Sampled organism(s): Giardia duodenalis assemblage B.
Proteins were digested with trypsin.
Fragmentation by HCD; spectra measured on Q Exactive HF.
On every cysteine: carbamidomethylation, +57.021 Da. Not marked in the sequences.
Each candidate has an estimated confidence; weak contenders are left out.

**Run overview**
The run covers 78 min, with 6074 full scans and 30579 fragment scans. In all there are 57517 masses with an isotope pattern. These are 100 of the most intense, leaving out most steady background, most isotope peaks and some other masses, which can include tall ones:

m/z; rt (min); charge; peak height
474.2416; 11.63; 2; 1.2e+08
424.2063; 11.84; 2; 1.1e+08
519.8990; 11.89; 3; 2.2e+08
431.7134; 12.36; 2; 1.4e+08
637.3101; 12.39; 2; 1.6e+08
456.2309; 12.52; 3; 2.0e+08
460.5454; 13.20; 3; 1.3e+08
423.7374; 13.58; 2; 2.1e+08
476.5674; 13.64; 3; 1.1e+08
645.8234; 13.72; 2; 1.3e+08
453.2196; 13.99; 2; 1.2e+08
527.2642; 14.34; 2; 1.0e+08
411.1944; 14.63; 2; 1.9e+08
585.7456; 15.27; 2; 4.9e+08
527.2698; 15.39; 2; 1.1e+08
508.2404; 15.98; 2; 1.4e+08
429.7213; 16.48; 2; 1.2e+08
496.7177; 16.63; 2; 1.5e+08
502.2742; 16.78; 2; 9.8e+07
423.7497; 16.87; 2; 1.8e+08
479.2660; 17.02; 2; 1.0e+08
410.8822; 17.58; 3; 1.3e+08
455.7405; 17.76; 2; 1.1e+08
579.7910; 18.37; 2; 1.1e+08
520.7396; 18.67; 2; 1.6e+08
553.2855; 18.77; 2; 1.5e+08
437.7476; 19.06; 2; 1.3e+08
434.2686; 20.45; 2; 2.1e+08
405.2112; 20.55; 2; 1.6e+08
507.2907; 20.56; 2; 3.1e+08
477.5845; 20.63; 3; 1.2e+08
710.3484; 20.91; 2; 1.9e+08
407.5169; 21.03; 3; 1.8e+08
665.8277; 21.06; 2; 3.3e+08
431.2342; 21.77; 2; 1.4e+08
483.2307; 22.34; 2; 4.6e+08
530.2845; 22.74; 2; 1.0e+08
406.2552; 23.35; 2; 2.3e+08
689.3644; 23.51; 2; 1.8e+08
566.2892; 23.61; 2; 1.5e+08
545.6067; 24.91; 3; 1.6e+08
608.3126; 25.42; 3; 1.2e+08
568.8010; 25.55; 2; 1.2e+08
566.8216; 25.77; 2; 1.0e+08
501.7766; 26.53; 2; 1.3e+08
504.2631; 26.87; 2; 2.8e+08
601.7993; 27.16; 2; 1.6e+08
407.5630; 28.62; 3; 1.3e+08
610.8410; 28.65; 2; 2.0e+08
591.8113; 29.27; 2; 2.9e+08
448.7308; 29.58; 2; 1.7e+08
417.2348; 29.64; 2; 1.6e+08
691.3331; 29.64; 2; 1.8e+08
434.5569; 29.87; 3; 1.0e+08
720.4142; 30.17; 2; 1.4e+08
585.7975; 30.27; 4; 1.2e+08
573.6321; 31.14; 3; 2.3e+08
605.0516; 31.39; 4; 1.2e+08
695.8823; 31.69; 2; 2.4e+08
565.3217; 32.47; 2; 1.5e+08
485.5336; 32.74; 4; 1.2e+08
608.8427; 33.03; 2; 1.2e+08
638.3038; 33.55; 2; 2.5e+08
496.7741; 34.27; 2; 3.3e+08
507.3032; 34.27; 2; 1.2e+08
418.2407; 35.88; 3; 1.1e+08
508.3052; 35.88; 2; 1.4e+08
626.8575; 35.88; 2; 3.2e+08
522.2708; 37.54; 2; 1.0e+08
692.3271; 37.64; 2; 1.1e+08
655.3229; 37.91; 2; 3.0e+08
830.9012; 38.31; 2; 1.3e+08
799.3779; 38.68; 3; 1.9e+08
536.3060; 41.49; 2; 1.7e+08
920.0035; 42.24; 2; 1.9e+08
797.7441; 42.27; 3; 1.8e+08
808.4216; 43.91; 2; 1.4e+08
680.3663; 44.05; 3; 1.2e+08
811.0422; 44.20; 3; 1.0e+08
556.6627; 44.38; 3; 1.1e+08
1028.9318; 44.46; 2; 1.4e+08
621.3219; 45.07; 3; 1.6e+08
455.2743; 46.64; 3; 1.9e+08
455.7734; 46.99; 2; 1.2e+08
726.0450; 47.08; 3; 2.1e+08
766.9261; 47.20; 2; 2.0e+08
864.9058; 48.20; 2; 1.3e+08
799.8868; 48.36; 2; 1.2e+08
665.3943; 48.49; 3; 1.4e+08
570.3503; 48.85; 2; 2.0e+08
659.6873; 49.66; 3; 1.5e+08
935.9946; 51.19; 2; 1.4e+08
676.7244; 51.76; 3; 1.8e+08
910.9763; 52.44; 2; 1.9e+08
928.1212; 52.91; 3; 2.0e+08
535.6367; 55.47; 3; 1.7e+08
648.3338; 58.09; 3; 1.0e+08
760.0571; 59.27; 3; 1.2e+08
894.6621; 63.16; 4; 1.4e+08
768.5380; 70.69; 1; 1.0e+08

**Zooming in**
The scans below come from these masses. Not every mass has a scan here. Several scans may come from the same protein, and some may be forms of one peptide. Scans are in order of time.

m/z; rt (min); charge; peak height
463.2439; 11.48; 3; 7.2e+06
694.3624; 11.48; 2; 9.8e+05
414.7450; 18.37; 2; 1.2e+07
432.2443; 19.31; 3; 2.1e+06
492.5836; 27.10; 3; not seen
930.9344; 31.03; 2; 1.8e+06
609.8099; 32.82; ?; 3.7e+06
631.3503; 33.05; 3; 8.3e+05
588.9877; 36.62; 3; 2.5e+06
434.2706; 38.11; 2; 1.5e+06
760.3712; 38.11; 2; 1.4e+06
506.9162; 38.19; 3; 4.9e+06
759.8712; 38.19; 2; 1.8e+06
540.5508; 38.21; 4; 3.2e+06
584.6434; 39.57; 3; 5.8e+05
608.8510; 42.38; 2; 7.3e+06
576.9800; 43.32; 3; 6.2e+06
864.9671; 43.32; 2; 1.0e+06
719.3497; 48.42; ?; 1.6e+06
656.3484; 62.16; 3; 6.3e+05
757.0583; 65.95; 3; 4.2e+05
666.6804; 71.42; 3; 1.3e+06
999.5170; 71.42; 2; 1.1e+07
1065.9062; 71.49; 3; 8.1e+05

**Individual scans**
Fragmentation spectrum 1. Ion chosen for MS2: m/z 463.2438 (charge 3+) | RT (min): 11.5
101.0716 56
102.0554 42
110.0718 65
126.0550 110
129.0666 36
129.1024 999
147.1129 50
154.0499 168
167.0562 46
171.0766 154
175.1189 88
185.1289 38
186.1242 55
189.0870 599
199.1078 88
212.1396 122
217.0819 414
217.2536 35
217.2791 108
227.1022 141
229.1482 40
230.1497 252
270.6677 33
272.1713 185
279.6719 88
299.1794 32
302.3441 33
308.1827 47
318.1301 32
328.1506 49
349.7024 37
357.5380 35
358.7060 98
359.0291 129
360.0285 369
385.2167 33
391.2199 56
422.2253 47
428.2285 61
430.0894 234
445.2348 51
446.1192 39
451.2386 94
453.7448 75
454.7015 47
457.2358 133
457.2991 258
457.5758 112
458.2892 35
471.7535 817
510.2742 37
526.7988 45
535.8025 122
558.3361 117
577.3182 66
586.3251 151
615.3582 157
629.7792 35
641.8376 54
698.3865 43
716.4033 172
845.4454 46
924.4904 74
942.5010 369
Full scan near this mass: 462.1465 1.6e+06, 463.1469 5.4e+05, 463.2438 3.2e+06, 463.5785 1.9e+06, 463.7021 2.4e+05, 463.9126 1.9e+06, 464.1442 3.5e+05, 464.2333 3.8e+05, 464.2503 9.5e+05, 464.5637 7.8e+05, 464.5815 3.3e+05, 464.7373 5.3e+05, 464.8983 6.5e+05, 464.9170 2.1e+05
Assignments:
102.06 → imm(E)
175.12 → y1
186.12 → internal GK
189.09 → a2
199.11 → internal PE-CO
212.14 → internal TK-H2O
217.08 → b2
227.10 → internal PE
229.15 → y4²⁺
230.15 → internal TK
270.67 → y5-H2O²⁺
272.17 → y2
279.67 → y5²⁺
299.18 → y6-H2O²⁺
308.18 → y6²⁺
318.13 → b3
328.15 → b6-NH3²⁺
349.70 → y7-H2O²⁺
357.54 → y10³⁺
358.71 → y7²⁺
391.22 → y11³⁺
457.24 → precursor-H2O³⁺
471.75 → y9²⁺
526.80 → y10-H2O²⁺
535.80 → y10²⁺
558.34 → y5
577.32 → y11-H2O²⁺
586.33 → y11²⁺
615.36 → y6
641.84 → y12-H2O²⁺
716.40 → y7
845.45 → y8
924.49 → y9-H2O
942.50 → y9
Likeliest peptide: SETKPETGTGKPR
Certainty: high, 99%
Alternatives: n/a

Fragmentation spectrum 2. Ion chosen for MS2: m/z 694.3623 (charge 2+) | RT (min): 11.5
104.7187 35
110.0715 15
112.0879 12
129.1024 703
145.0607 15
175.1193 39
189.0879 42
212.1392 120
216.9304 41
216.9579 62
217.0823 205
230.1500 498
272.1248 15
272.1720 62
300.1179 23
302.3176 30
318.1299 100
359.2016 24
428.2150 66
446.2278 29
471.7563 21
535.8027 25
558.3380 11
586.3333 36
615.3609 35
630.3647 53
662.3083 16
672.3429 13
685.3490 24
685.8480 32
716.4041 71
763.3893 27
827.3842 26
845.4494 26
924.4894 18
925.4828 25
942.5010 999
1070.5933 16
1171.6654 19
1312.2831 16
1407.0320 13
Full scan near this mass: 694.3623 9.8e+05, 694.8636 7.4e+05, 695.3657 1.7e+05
The same neutral mass as scan 1, at another charge and at about the same time. Shared peaks include scan 1's y5, y6, y7, y8, y9, y9²⁺, y10²⁺ and y11²⁺.
Assignments:
112.09 → imm(R-NH3)
175.12 → y1
189.09 → a2
212.14 → internal TK-H2O
217.08 → b2
230.15 → internal TK
272.17 → y2
300.12 → b3-H2O
318.13 → b3
428.22 → b4-H2O
446.23 → b4
471.76 → y9²⁺
535.80 → y10²⁺
558.34 → y5
586.33 → y11²⁺
615.36 → y6
685.85 → precursor-NH3²⁺
716.40 → y7
845.45 → y8
924.49 → y9-H2O
925.48 → y9-NH3
942.50 → y9
1070.59 → y10
Likeliest peptide: SETKPETGTGKPR
Certainty: high, 99%
Alternatives: n/a

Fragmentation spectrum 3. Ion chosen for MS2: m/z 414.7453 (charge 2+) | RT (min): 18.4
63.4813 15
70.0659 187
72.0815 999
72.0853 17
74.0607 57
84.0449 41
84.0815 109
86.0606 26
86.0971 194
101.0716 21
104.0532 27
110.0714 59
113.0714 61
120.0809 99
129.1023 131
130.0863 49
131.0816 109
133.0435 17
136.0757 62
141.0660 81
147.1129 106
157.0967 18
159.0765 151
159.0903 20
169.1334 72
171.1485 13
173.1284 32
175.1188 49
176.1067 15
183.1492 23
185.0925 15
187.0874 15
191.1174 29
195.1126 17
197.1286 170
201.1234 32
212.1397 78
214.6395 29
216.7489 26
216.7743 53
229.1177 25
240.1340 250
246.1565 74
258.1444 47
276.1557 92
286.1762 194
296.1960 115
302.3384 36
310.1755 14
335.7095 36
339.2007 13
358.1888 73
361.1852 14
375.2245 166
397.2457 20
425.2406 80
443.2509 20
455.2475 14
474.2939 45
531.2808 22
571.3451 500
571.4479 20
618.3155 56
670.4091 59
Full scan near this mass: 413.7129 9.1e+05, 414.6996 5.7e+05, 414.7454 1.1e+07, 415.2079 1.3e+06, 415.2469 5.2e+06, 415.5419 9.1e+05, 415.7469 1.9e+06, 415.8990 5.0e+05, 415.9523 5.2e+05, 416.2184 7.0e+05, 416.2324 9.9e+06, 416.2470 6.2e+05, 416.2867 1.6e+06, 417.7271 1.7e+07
Assignments:
70.07 → imm(P)
72.08 → imm(V)
74.06 → imm(T)
84.04 → imm(E-H2O)
84.08 → imm(K-NH3)
129.10 → y1-H2O
130.09 → y1-NH3
131.08 → a2
141.07 → b2-H2O
147.11 → y1
159.08 → b2
169.13 → internal VP-CO
173.13 → internal TV-CO
197.13 → internal VP
201.12 → internal TV
229.12 → internal VE
240.13 → b3-H2O
258.14 → b3
276.16 → y2
286.18 → y5²⁺
296.20 → internal VPV
335.71 → y6²⁺
375.22 → y3
397.25 → internal TVPV
425.24 → internal PVVE
474.29 → y4
571.35 → y5
670.41 → y6
Likeliest peptide: GTVPVVEK
Certainty: high, 99%
Alternatives: n/a
Source protein: NECAP PHear domain-containing protein (QR46_1188, A0A132NXN0)

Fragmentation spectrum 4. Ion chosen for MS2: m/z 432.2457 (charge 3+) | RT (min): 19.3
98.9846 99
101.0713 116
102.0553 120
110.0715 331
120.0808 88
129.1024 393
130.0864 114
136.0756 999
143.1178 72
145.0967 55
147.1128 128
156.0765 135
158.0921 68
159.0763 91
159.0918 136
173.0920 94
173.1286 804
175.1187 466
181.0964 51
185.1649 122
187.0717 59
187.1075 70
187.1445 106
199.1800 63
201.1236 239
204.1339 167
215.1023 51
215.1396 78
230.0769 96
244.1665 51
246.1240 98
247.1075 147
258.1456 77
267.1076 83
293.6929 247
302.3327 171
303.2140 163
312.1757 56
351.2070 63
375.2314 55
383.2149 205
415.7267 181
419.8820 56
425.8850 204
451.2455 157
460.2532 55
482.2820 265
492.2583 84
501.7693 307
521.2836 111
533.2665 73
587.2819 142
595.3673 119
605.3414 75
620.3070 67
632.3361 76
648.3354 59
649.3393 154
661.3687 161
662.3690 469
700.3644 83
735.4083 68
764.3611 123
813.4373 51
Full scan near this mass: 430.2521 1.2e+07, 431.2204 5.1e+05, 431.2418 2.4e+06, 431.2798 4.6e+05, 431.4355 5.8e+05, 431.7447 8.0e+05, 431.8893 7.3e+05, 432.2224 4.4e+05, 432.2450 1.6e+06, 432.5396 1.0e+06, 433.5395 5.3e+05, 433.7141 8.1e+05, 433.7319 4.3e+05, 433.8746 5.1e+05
Assignments:
110.07 → imm(H)
158.09 → y1-NH3
175.12 → y1
312.18 → y2
383.21 → y3
482.28 → y4
587.28 → b6
595.37 → y5
700.36 → b7
813.44 → b8
Likeliest peptide: KSNDAALLVAHR
Certainty: high, 99%
Alternatives: n/a

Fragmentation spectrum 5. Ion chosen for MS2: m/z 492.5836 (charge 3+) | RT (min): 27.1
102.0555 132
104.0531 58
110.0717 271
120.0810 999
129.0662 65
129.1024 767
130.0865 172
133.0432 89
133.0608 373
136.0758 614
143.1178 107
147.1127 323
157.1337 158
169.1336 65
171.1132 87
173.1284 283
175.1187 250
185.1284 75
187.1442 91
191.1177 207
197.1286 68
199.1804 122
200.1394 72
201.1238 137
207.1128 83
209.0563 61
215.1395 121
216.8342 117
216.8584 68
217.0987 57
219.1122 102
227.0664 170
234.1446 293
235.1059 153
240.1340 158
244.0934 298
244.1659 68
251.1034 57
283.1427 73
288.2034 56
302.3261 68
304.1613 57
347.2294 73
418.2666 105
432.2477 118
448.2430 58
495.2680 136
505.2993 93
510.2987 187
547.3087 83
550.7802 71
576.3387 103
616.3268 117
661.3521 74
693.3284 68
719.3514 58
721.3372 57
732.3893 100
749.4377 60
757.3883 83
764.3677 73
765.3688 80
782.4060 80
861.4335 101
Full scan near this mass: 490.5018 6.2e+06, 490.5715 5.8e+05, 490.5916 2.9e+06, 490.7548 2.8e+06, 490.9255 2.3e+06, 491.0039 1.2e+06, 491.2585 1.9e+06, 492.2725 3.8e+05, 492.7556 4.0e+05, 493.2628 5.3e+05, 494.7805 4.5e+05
Assignments:
102.06 → imm(E)
129.10 → y1-H2O
130.09 → y1-NH3
147.11 → y1
201.12 → y4-NH3²⁺
227.07 → b2-NH3
234.14 → y2
244.09 → b2
347.23 → y3
418.27 → y4
495.27 → y9²⁺
547.31 → y5
550.78 → y10-H2O²⁺
616.33 → y11²⁺
661.35 → y6
732.39 → y7
861.43 → y8
Likeliest peptide: DQLEKEANEALSK selected as M+1
Certainty: high, 99%
Alternatives: n/a

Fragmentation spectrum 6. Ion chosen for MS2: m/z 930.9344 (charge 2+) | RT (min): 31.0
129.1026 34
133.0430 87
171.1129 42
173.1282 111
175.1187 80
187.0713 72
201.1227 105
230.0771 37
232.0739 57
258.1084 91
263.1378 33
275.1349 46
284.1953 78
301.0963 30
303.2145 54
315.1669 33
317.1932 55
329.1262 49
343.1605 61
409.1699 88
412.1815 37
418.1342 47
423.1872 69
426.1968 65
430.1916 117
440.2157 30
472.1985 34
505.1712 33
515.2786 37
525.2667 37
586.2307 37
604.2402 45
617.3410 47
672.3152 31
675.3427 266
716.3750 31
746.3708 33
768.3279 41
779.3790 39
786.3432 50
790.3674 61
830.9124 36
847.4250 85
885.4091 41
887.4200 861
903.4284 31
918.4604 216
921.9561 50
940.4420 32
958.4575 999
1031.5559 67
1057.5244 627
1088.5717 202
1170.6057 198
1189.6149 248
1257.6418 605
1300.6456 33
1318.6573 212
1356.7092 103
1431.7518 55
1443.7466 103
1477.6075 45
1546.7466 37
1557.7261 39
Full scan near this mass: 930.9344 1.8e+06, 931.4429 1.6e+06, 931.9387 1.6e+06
Assignments:
133.04 → imm(C(cam))
171.11 → internal VA
173.13 → internal SL-CO
175.12 → y1
187.07 → b2
201.12 → internal SL
232.07 → internal AC
258.11 → b3
284.20 → internal LVA
317.19 → y3
343.16 → internal AEAA
418.13 → b4
505.17 → b5
586.23 → b6-H2O
604.24 → b6
675.34 → y7
786.34 → b8-H2O
790.37 → y8
885.41 → b9-H2O
887.42 → y9
903.43 → b9
940.44 → y10-H2O
958.46 → y10
1057.52 → y11
1170.61 → y12
1257.64 → y13
1356.71 → y14
1443.75 → y15
Likeliest peptide: GEACSVSLVAPDTGAEAAR
Certainty: fairly high, 90%
Alternatives: n/a
Source protein: NECAP PHear domain-containing protein (QR46_1188, A0A132NXN0)

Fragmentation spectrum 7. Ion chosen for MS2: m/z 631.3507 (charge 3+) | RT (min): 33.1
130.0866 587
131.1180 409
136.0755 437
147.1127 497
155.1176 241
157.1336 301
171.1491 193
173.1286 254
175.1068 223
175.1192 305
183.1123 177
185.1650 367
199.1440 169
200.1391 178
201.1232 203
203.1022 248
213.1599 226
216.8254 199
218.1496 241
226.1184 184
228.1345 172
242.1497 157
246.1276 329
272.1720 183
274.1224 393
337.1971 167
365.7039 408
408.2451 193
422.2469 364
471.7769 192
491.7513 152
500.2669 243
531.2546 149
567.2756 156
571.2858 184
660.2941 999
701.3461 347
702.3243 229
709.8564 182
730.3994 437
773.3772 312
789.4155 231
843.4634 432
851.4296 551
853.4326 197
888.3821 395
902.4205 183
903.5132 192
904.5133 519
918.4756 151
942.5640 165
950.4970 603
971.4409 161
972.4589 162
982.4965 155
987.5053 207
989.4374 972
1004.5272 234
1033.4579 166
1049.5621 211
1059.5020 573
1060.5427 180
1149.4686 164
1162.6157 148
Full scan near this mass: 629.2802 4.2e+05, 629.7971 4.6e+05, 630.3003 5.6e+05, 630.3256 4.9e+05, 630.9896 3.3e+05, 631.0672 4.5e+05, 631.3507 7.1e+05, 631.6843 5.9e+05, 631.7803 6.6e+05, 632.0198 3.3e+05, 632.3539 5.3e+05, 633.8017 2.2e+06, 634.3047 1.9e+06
Assignments:
130.09 → y1-NH3
147.11 → y1
183.11 → b2-NH3
200.14 → b2
337.20 → b3
365.70 → b7²⁺
422.25 → b8²⁺
471.78 → b9²⁺
730.40 → b7
851.43 → y7
942.56 → b9
950.50 → y8
1049.56 → y9
Likeliest peptide: KAHPPAQIVVNQDFSLK
Certainty: fairly high, 90%
Alternatives: n/a
Source protein: NECAP PHear domain-containing protein (QR46_1188, A0A132NXN0)

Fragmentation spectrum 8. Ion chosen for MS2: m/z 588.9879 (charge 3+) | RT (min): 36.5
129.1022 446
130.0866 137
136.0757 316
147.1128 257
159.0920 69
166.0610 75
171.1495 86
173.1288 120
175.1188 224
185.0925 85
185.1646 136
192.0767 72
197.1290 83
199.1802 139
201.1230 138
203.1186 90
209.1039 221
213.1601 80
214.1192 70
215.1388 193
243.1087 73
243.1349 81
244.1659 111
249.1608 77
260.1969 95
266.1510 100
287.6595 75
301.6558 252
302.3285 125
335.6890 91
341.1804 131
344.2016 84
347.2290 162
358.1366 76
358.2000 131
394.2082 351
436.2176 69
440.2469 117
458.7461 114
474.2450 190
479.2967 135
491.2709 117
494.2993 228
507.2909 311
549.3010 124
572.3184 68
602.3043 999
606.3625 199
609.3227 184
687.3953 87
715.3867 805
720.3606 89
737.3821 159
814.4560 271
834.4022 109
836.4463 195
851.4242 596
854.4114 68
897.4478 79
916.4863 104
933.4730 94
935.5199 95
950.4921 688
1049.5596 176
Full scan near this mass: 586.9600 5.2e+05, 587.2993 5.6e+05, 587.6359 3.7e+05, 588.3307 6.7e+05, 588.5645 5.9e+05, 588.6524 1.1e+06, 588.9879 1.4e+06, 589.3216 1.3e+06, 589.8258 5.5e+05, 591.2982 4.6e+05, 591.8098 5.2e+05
Assignments:
129.10 → y1-H2O
130.09 → y1-NH3
147.11 → y1
173.13 → internal SL-CO
185.16 → internal IV-CO
201.12 → internal SL
209.10 → b2
213.16 → internal IV
214.12 → internal VN
243.11 → internal NQ
260.20 → y2
266.15 → internal PPA
301.66 → b6²⁺
347.23 → y3
358.14 → internal NQD
358.20 → b7²⁺
394.21 → internal PPAQ
474.25 → b5
494.30 → y4
507.29 → internal PPAQI
602.30 → b6
606.36 → internal PPAQIV
609.32 → y5
687.40 → a7
715.39 → b7
720.36 → y6-NH3
737.38 → y6
814.46 → b8
834.40 → y7-NH3
851.42 → y7
933.47 → y8-NH3
950.49 → y8
1049.56 → y9
Likeliest peptide: AHPPAQIVVNQDFSLK selected as M+1
Certainty: high, 99%
Alternatives: n/a
Source protein: NECAP PHear domain-containing protein (QR46_1188, A0A132NXN0)

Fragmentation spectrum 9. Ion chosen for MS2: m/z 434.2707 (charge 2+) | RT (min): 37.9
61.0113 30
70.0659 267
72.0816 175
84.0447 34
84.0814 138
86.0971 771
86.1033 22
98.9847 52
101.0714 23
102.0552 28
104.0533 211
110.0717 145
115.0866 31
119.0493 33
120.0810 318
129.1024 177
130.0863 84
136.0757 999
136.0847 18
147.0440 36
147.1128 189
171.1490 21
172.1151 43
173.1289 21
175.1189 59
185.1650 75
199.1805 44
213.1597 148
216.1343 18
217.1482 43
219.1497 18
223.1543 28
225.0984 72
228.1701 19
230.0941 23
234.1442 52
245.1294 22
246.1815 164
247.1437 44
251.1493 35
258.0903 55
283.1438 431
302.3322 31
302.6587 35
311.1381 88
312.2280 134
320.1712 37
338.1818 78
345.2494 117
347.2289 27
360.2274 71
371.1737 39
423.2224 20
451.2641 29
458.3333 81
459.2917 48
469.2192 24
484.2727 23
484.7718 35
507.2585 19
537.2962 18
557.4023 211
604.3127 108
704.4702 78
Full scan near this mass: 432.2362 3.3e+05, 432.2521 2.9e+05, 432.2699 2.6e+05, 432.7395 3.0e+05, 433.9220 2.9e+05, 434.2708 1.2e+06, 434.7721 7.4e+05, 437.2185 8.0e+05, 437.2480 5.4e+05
Assignments:
72.08 → imm(V)
84.08 → imm(K-NH3)
86.10 → imm(L/I)
120.08 → imm(F)
129.10 → y1-H2O
130.09 → y1-NH3
136.08 → imm(Y)
147.11 → y1
185.17 → internal VI-CO
213.16 → internal VI
219.15 → internal FV-CO
228.17 → y2-H2O
246.18 → y2
247.14 → internal FV
283.14 → a2
311.14 → b2
312.23 → internal VIV
345.25 → y3
360.23 → internal FVI
458.33 → y4
557.40 → y5
704.47 → y6
Likeliest peptide: YFVIVVK
Certainty: high, 99%
Alternatives: n/a
Source protein: NECAP PHear domain-containing protein (QR46_1188, A0A132NXN0)
Probable second peptide in the scan: MLSHLLPCLSK/3 at m/z 433.57, with y2 234.14, b2 245.13, y3 347.23, b4 469.22, y4 507.26, y5 604.31

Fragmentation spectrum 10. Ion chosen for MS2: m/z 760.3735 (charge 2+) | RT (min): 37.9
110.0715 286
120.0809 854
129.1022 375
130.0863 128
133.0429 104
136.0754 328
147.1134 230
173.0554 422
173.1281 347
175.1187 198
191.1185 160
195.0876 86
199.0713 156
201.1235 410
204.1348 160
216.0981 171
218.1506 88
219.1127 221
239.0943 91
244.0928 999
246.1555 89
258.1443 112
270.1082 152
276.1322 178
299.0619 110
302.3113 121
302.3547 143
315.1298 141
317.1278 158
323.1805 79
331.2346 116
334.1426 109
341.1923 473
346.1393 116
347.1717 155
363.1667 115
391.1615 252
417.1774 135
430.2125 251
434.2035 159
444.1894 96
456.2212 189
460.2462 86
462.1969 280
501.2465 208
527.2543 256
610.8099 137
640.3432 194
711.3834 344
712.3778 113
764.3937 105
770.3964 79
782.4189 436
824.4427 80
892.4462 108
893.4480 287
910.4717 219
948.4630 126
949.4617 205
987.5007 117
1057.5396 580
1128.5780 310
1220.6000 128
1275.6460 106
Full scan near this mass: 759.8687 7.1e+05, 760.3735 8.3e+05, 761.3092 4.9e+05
Assignments:
110.07 → imm(H)
120.08 → imm(F)
129.10 → y1-H2O
130.09 → y1-NH3
147.11 → y1
173.06 → b2
191.12 → internal AF-CO
195.09 → internal HG
204.13 → y2
216.10 → a3
219.11 → internal AF
244.09 → b3
276.13 → internal FQ
323.18 → y3-H2O
341.19 → y3
347.17 → internal AFQ
363.17 → a4
391.16 → b4
434.20 → a5
444.19 → b5-H2O
456.22 → y4
462.20 → b5
527.25 → y5
640.34 → y6
711.38 → y7
764.39 → y8-H2O
782.42 → y8
893.45 → y9-NH3
910.47 → y9
1057.54 → y10
1128.58 → y11
1275.65 → y12
Likeliest peptide: DGAFAFQAALADHGK selected as M+1
Certainty: high, 99%
Alternatives: n/a
Source protein: NECAP PHear domain-containing protein (QR46_1188, A0A132NXN0)

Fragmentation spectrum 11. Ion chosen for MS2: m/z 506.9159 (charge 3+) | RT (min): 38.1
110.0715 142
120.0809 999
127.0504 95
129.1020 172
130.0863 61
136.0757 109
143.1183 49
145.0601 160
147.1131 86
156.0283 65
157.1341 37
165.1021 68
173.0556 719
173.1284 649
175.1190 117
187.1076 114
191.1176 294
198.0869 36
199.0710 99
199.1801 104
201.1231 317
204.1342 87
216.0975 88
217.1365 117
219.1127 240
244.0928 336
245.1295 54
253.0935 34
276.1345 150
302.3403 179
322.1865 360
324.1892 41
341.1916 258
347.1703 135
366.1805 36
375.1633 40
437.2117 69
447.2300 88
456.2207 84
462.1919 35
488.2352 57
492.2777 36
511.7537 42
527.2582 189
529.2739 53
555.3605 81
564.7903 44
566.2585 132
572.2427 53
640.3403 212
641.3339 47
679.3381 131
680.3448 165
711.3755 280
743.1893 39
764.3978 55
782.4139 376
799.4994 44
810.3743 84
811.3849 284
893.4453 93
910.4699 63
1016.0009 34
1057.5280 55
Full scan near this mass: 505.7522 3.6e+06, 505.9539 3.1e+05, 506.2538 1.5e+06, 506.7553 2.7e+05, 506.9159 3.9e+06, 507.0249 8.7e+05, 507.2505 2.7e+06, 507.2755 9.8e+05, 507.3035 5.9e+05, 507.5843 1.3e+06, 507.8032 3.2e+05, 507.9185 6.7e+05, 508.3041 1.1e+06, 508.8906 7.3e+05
Assignments:
110.07 → imm(H)
120.08 → imm(F)
129.10 → y1-H2O
130.09 → y1-NH3
145.06 → a2
147.11 → y1
173.06 → b2
187.11 → y2-NH3
191.12 → internal AF-CO
204.13 → y2
216.10 → a3
219.11 → internal AF
244.09 → b3
253.09 → internal DH
276.13 → internal FQ
341.19 → y3
347.17 → internal AFQ
366.18 → internal FAF
447.23 → y9-NH3²⁺
456.22 → y4
462.19 → b5
527.26 → y5
529.27 → y10²⁺
564.79 → y11²⁺
640.34 → y6
711.38 → y7
764.40 → y8-H2O
782.41 → y8
893.45 → y9-NH3
910.47 → y9
1057.53 → y10
Likeliest peptide: DGAFAFQAALADHGK
Certainty: high, 99%
Alternatives: n/a
Source protein: NECAP PHear domain-containing protein (QR46_1188, A0A132NXN0)
Probable second peptide in the scan: SLMIEDFR/2 at m/z 505.75, with y1 175.12, b2 201.12, y2 322.19, y3 437.21, y4 566.26, y5 679.34, y6 810.37

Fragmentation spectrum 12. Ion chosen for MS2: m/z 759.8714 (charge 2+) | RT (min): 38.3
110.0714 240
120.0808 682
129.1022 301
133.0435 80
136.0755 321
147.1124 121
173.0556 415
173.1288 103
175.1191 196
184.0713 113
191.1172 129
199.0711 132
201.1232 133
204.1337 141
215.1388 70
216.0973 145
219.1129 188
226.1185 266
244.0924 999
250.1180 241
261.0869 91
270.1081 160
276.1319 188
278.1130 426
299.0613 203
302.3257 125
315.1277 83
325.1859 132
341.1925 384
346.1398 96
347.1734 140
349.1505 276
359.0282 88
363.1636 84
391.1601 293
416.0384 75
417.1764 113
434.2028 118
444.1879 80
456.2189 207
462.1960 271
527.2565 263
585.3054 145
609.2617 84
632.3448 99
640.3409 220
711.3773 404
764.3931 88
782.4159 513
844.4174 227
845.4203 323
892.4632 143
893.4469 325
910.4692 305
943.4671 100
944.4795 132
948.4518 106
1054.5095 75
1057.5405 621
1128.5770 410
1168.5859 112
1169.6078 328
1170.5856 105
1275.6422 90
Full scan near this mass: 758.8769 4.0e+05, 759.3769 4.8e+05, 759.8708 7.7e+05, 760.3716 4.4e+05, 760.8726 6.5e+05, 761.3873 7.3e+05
The same neutral mass as scan 11, in a different charge state and at about the same time. Recurring here: scan 11's y3, y4, y5, y6, y7, y8, y9 and y10.
Assignments:
110.07 → imm(H)
120.08 → imm(F)
129.10 → y1-H2O
147.11 → y1
173.06 → b2
191.12 → internal AF-CO
204.13 → y2
216.10 → a3
219.11 → internal AF
244.09 → b3
276.13 → internal FQ
341.19 → y3
347.17 → internal AFQ
363.16 → a4
391.16 → b4
434.20 → a5
444.19 → b5-H2O
456.22 → y4
462.20 → b5
527.26 → y5
609.26 → b6
640.34 → y6
711.38 → y7
782.42 → y8
892.46 → y9-H2O
893.45 → y9-NH3
910.47 → y9
1057.54 → y10
1128.58 → y11
1275.64 → y12
Likeliest peptide: DGAFAFQAALADHGK
Certainty: high, 99%
Alternatives: n/a
Source protein: NECAP PHear domain-containing protein (QR46_1188, A0A132NXN0)

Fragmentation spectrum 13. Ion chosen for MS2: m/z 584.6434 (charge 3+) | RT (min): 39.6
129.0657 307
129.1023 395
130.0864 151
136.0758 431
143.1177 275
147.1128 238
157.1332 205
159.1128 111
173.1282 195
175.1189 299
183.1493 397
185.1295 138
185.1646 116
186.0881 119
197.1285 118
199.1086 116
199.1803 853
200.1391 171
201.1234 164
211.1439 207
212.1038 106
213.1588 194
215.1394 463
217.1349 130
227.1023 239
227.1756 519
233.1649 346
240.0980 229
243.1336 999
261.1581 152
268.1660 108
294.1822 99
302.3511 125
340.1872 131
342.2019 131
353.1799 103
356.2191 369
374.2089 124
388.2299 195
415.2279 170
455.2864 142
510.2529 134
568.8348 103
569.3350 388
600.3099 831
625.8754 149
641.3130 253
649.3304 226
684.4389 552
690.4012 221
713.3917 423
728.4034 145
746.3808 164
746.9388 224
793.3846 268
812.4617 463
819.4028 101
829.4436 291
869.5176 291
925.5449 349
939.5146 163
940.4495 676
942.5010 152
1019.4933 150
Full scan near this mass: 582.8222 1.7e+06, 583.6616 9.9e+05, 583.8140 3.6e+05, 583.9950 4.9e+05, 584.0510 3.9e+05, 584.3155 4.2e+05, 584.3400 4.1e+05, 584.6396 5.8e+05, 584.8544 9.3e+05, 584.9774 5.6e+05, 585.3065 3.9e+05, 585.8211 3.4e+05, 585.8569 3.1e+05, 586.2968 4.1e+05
Assignments:
136.08 → imm(Y)
175.12 → y1
233.16 → a2
261.16 → b2
510.25 → y9²⁺
641.31 → y11²⁺
746.38 → y13²⁺
819.40 → y7
1019.49 → y9
Likeliest peptide: FIPIYVAEKDCGALR
Certainty: fairly high, 90%
Alternatives: n/a

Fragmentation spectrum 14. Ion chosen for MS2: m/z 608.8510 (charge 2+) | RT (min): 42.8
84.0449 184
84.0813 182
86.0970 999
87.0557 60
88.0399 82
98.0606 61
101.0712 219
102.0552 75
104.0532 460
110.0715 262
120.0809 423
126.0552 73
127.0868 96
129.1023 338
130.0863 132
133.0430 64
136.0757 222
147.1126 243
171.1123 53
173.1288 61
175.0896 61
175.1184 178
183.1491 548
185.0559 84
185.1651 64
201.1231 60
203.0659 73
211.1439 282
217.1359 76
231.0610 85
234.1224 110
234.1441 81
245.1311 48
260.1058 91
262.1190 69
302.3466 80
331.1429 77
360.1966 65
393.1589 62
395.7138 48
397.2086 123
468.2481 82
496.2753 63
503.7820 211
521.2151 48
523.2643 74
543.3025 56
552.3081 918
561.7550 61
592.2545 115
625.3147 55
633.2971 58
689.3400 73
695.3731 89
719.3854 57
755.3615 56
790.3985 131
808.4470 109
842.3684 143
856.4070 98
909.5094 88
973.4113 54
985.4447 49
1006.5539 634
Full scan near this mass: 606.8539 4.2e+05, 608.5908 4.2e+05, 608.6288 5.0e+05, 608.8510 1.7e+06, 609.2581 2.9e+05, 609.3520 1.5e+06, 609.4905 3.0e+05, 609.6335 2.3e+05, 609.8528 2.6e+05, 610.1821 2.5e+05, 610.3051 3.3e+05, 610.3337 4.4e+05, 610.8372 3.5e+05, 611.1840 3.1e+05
Assignments:
84.08 → imm(K-NH3)
86.10 → imm(L/I)
87.06 → imm(N)
120.08 → imm(F)
129.10 → y1-H2O
130.09 → y1-NH3
147.11 → y1
173.13 → internal LS-CO
183.15 → a2
201.12 → internal LS
211.14 → b2
468.25 → y4
503.78 → y9²⁺
543.30 → y10-H2O²⁺
552.31 → y10²⁺
695.37 → y6
808.45 → y7
909.51 → y8
1006.55 → y9
Likeliest peptide: LPPTLNLSSFK
Certainty: high, 99%
Alternatives: n/a
Source protein: NECAP PHear domain-containing protein (QR46_1188, A0A132NXN0)

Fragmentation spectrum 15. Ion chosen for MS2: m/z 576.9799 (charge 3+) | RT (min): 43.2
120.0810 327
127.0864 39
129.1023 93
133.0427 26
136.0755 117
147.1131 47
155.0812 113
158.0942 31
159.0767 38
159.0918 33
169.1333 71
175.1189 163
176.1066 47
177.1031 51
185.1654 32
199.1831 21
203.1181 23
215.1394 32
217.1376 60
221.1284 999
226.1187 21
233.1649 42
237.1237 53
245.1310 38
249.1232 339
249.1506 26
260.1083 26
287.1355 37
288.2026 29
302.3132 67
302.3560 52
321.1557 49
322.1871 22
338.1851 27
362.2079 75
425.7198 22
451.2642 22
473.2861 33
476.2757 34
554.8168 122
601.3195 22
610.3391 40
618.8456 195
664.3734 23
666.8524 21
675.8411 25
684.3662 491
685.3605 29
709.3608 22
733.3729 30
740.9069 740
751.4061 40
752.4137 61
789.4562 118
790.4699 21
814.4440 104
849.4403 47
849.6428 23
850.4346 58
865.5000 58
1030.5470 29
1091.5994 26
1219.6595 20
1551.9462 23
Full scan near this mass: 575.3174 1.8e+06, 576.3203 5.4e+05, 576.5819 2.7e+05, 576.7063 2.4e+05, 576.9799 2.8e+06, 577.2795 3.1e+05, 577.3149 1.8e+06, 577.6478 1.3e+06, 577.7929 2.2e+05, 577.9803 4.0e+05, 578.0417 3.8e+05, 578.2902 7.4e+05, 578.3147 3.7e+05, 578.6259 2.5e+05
Assignments:
120.08 → imm(F)
136.08 → imm(Y)
158.09 → y1-NH3
175.12 → y1
217.14 → internal LM-CO
221.13 → a2
226.12 → internal PQ
245.13 → internal LM
249.12 → b2
260.11 → internal MQ
321.16 → y2-NH3
338.19 → y2
362.21 → b3
451.26 → y3
473.29 → y7²⁺
554.82 → y8²⁺
610.34 → y9-NH3²⁺
618.85 → y9²⁺
684.37 → y10²⁺
740.91 → y11²⁺
789.46 → y6
814.44 → y12²⁺
1091.60 → y8-NH3
1219.66 → y9-NH3
Likeliest peptide: TFLMQYRPQLIYR
Certainty: high, 99%
Alternatives: n/a

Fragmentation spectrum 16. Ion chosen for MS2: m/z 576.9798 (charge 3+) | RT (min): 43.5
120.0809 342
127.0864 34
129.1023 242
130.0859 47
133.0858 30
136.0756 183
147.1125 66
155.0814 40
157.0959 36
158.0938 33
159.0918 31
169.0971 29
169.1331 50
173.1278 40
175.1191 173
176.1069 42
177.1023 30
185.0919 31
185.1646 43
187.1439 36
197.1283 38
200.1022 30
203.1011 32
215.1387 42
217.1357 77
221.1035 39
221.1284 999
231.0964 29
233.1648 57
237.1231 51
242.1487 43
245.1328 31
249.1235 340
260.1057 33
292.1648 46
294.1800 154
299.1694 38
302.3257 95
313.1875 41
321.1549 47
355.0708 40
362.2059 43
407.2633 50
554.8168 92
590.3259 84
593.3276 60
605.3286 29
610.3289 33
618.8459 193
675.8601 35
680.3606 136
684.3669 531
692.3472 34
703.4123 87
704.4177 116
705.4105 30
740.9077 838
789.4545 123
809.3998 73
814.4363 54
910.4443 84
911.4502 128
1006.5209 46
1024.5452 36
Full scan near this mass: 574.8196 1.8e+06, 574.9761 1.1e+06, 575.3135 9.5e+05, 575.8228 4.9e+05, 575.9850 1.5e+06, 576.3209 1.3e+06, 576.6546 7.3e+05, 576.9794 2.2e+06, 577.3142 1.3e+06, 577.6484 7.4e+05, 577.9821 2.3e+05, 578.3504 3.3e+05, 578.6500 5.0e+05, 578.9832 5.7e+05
Same precursor as scan 15 and at about the same time. The peaks in common include that scan's b3, y1, y6, y8²⁺, y9²⁺, y10²⁺, y11²⁺ and y12²⁺.
Assignments:
120.08 → imm(F)
136.08 → imm(Y)
158.09 → y1-NH3
175.12 → y1
217.14 → internal LM-CO
221.13 → a2
242.15 → internal QL
245.13 → internal LM
249.12 → b2
260.11 → internal MQ
321.15 → y2-NH3
362.21 → b3
554.82 → y8²⁺
610.33 → y9-NH3²⁺
618.85 → y9²⁺
684.37 → y10²⁺
740.91 → y11²⁺
789.45 → y6
814.44 → y12²⁺
Likeliest peptide: TFLMQYRPQLIYR
Certainty: high, 99%
Alternatives: n/a

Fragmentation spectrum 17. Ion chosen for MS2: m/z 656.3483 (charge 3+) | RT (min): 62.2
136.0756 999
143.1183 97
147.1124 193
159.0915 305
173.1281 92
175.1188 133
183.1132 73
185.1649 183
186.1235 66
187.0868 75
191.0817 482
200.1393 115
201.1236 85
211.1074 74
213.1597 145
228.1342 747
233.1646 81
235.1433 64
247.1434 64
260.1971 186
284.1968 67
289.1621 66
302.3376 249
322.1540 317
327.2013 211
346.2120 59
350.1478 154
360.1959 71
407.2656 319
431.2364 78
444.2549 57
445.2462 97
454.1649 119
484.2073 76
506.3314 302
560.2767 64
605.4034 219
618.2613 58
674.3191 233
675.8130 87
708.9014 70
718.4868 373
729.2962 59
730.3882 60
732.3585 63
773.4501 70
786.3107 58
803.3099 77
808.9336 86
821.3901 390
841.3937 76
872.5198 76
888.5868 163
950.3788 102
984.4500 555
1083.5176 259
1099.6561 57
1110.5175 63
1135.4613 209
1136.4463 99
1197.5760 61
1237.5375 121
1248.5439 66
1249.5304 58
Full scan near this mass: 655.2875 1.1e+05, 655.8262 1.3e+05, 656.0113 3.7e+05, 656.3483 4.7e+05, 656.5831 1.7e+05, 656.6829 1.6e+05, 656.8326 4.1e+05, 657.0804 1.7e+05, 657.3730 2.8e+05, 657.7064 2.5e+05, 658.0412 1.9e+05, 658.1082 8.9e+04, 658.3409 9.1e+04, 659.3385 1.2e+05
Assignments:
136.08 → imm(Y)
147.11 → y1
159.09 → imm(W)
260.20 → y2
284.20 → internal GIL
322.15 → a2
346.21 → internal VVF
350.15 → b2
407.27 → y3
454.16 → internal NSHD
506.33 → y4
605.40 → y5
718.49 → y6
803.31 → b6
808.93 → y14²⁺
888.59 → y8
950.38 → b7
1135.46 → b9
1248.54 → b10
Likeliest peptide: YWNSHDFQGILVVFLK selected as M+1
Certainty: high, 99%
Alternatives: n/a

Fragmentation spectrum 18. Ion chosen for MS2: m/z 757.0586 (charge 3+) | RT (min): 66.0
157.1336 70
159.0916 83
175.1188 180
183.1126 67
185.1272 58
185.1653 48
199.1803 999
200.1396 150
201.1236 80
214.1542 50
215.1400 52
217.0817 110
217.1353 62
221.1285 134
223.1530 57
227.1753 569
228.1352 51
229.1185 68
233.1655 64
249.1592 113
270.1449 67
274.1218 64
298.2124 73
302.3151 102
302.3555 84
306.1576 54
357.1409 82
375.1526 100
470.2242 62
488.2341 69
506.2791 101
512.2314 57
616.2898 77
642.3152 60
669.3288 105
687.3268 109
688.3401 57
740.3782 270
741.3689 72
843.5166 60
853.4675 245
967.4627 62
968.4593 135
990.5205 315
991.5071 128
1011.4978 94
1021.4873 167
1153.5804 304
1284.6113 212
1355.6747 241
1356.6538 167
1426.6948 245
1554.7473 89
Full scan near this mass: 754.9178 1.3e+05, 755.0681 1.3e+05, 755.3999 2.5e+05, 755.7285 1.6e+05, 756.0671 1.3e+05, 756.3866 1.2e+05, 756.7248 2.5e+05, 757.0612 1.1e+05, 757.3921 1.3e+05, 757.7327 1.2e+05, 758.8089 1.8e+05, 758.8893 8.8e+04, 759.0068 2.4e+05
Assignments:
157.13 → internal LA-CO
175.12 → y1
183.11 → internal SI-H2O
185.13 → internal LA
199.18 → a2
201.12 → internal SI
215.14 → internal TL
217.08 → internal DT
227.18 → b2
274.12 → internal AAM
298.21 → b3
306.16 → y2
375.15 → internal ASDT
506.28 → y4
669.33 → y5
740.38 → y6
853.47 → y7
990.52 → y8
1021.49 → y18²⁺
1153.58 → y9
1284.61 → y10
1355.67 → y11
1426.69 → y12
1554.75 → y13
Likeliest peptide: ILASDTLQAAMYHIAYSIMR selected as M+1
Certainty: high, 99%
Alternatives: n/a
Source protein: Kinase/ VPS15 (QR46_2877, A0A132NTX7)

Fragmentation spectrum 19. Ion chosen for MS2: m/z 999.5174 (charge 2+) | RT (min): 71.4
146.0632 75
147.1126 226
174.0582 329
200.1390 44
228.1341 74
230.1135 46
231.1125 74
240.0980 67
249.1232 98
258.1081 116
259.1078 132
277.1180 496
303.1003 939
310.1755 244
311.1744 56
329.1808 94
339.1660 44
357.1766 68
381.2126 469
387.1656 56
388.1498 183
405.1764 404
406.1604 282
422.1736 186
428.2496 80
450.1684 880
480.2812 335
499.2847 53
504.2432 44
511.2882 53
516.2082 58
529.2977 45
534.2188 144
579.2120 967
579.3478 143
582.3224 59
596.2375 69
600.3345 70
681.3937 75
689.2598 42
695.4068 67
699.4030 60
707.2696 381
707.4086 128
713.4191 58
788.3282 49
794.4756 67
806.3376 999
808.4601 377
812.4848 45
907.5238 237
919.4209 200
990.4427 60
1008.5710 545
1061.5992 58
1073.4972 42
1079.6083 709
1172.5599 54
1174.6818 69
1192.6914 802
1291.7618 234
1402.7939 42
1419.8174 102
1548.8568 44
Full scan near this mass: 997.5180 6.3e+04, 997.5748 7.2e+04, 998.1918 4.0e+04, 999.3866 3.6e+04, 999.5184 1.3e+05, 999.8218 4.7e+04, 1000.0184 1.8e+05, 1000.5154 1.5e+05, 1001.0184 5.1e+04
Assignments:
146.06 → a1
147.11 → y1
174.06 → b1
200.14 → internal QV-CO
228.13 → internal QV
230.11 → internal TQ
240.10 → internal EQ-H2O
249.12 → internal EF-CO
258.11 → internal EQ
259.11 → internal EF-H2O
277.12 → internal EF
303.10 → b2
310.18 → y2
329.18 → internal VTQ
339.17 → internal EQV-H2O
357.18 → internal EQV
381.21 → y3
387.17 → internal FEQ-H2O
388.15 → internal EFE-H2O
405.18 → internal FEQ
406.16 → internal EFE
422.17 → a3
428.25 → internal VTQV
450.17 → b3
480.28 → y4
504.24 → internal FEQV
534.22 → internal EFEQ
579.21 → b4
579.35 → y5
689.26 → b5-H2O
707.27 → b5
707.41 → y6
788.33 → b6-H2O
806.34 → b6
808.46 → y7
907.52 → y8
919.42 → b7
1008.57 → y9
1061.60 → y10-H2O
1073.50 → b9-H2O
1079.61 → y10
1172.56 → b10-H2O
1174.68 → y11-H2O
1192.69 → y11
1291.76 → y12
1402.79 → y13-NH3
1419.82 → y13
1548.86 → y14
Likeliest peptide: [+42.0106]-MEFEQVLATVTQVVAYK
Certainty: high, 99%
Alternatives: n/a
Source protein: NECAP PHear domain-containing protein (QR46_1188, A0A132NXN0)

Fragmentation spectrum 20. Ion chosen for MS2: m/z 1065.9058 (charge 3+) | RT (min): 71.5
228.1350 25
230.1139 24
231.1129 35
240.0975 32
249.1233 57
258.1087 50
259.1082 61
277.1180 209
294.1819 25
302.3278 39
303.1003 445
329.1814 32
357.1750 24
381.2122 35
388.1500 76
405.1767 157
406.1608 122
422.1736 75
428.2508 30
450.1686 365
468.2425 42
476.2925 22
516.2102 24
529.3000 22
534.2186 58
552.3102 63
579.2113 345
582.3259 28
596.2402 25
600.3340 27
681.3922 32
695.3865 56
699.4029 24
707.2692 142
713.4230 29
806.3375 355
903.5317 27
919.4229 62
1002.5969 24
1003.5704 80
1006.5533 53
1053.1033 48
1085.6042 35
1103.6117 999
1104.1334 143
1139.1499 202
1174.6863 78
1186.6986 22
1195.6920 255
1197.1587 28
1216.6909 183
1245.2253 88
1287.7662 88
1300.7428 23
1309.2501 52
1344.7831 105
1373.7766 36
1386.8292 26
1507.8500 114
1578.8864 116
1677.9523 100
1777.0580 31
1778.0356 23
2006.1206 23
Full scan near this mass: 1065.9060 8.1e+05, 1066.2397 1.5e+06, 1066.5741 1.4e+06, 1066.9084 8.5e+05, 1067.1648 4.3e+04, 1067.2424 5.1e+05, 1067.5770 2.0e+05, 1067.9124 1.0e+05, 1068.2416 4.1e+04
Against scan 19, the neutral mass is about 1197.68 Da heavier. Shared peaks include scan 19's b2, b3, b4, b5, b6 and b7. Moved by the same mass: that scan's y1 to 1344.78 (y12 here), y2 to 1507.85 (y13 here), y3 to 1578.89 (y14 here), y4 to 1677.95 (y15 here), y7 to 2006.12 (y18 here).
Assignments:
228.14 → internal QV
230.11 → internal TQ
240.10 → internal EQ-H2O
249.12 → internal EF-CO
258.11 → internal EQ
259.11 → internal EF-H2O
277.12 → internal EF
294.18 → y2
303.10 → b2
329.18 → internal VTQ
357.18 → internal EQV
381.21 → y3
388.15 → internal EFE-H2O
405.18 → internal FEQ
406.16 → internal EFE
422.17 → a3
428.25 → internal VTQV
450.17 → b3
468.24 → y4
534.22 → internal EFEQ
552.31 → y10²⁺
579.21 → b4
600.33 → y11-NH3²⁺
707.27 → b5
806.34 → b6
919.42 → b7
1003.57 → y18²⁺
1006.55 → y9
1053.10 → y19²⁺
1085.60 → y10-H2O
1103.61 → y10
1139.15 → y21²⁺
1195.69 → y22²⁺
1216.69 → y11
1245.23 → y23²⁺
1300.74 → y24-NH3²⁺
1309.25 → y24²⁺
1344.78 → y12
1373.78 → y25²⁺
1507.85 → y13
1578.89 → y14
1677.95 → y15
2006.12 → y18
Likeliest peptide: [+42.0106]-MEFEQVLATVTQVVAYKLPPTLNLSSFK
Certainty: high, 99%
Alternatives: n/a
Source protein: NECAP PHear domain-containing protein (QR46_1188, A0A132NXN0)

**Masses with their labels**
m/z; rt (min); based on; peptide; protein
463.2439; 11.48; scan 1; SETKPETGTGKPR; -
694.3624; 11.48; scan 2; SETKPETGTGKPR; -
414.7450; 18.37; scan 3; GTVPVVEK; NECAP PHear domain-containing protein (A0A132NXN0)
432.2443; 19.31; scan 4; KSNDAALLVAHR; -
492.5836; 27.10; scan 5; DQLEKEANEALSK selected as M+1; -
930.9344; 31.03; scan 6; GEACSVSLVAPDTGAEAAR; NECAP PHear domain-containing protein (A0A132NXN0)
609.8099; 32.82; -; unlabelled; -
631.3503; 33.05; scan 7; KAHPPAQIVVNQDFSLK; NECAP PHear domain-containing protein (A0A132NXN0)
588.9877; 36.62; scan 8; AHPPAQIVVNQDFSLK selected as M+1; NECAP PHear domain-containing protein (A0A132NXN0)
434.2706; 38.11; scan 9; YFVIVVK; NECAP PHear domain-containing protein (A0A132NXN0)
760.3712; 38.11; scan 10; DGAFAFQAALADHGK selected as M+1; NECAP PHear domain-containing protein (A0A132NXN0)
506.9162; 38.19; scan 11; DGAFAFQAALADHGK; NECAP PHear domain-containing protein (A0A132NXN0)
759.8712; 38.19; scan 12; DGAFAFQAALADHGK; NECAP PHear domain-containing protein (A0A132NXN0)
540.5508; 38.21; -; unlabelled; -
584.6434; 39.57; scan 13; FIPIYVAEKDCGALR; -
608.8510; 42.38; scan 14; LPPTLNLSSFK; NECAP PHear domain-containing protein (A0A132NXN0)
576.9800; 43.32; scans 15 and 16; TFLMQYRPQLIYR; -
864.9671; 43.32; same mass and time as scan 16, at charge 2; TFLMQYRPQLIYR; -
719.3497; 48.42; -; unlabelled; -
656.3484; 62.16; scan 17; YWNSHDFQGILVVFLK selected as M+1; -
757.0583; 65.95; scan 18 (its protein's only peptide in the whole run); ILASDTLQAAMYHIAYSIMR selected as M+1; Kinase/ VPS15 (A0A132NTX7) (rests on one peptide)
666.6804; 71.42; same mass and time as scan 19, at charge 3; [+42.0106]-MEFEQVLATVTQVVAYK; NECAP PHear domain-containing protein (A0A132NXN0)
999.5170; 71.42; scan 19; [+42.0106]-MEFEQVLATVTQVVAYK; NECAP PHear domain-containing protein (A0A132NXN0)
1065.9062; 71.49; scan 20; [+42.0106]-MEFEQVLATVTQVVAYKLPPTLNLSSFK; NECAP PHear domain-containing protein (A0A132NXN0)

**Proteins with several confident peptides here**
- Scans 3, 6, 7, 8, 9, 10, 11, 12, 14, 19 and 20: 9 peptides of NECAP PHear domain-containing protein (QR46_1188, A0A132NXN0). These scans cover residues 1-28, 49-67, 74-81, 88-94, 112-126 and 131-147 of its 178 residues.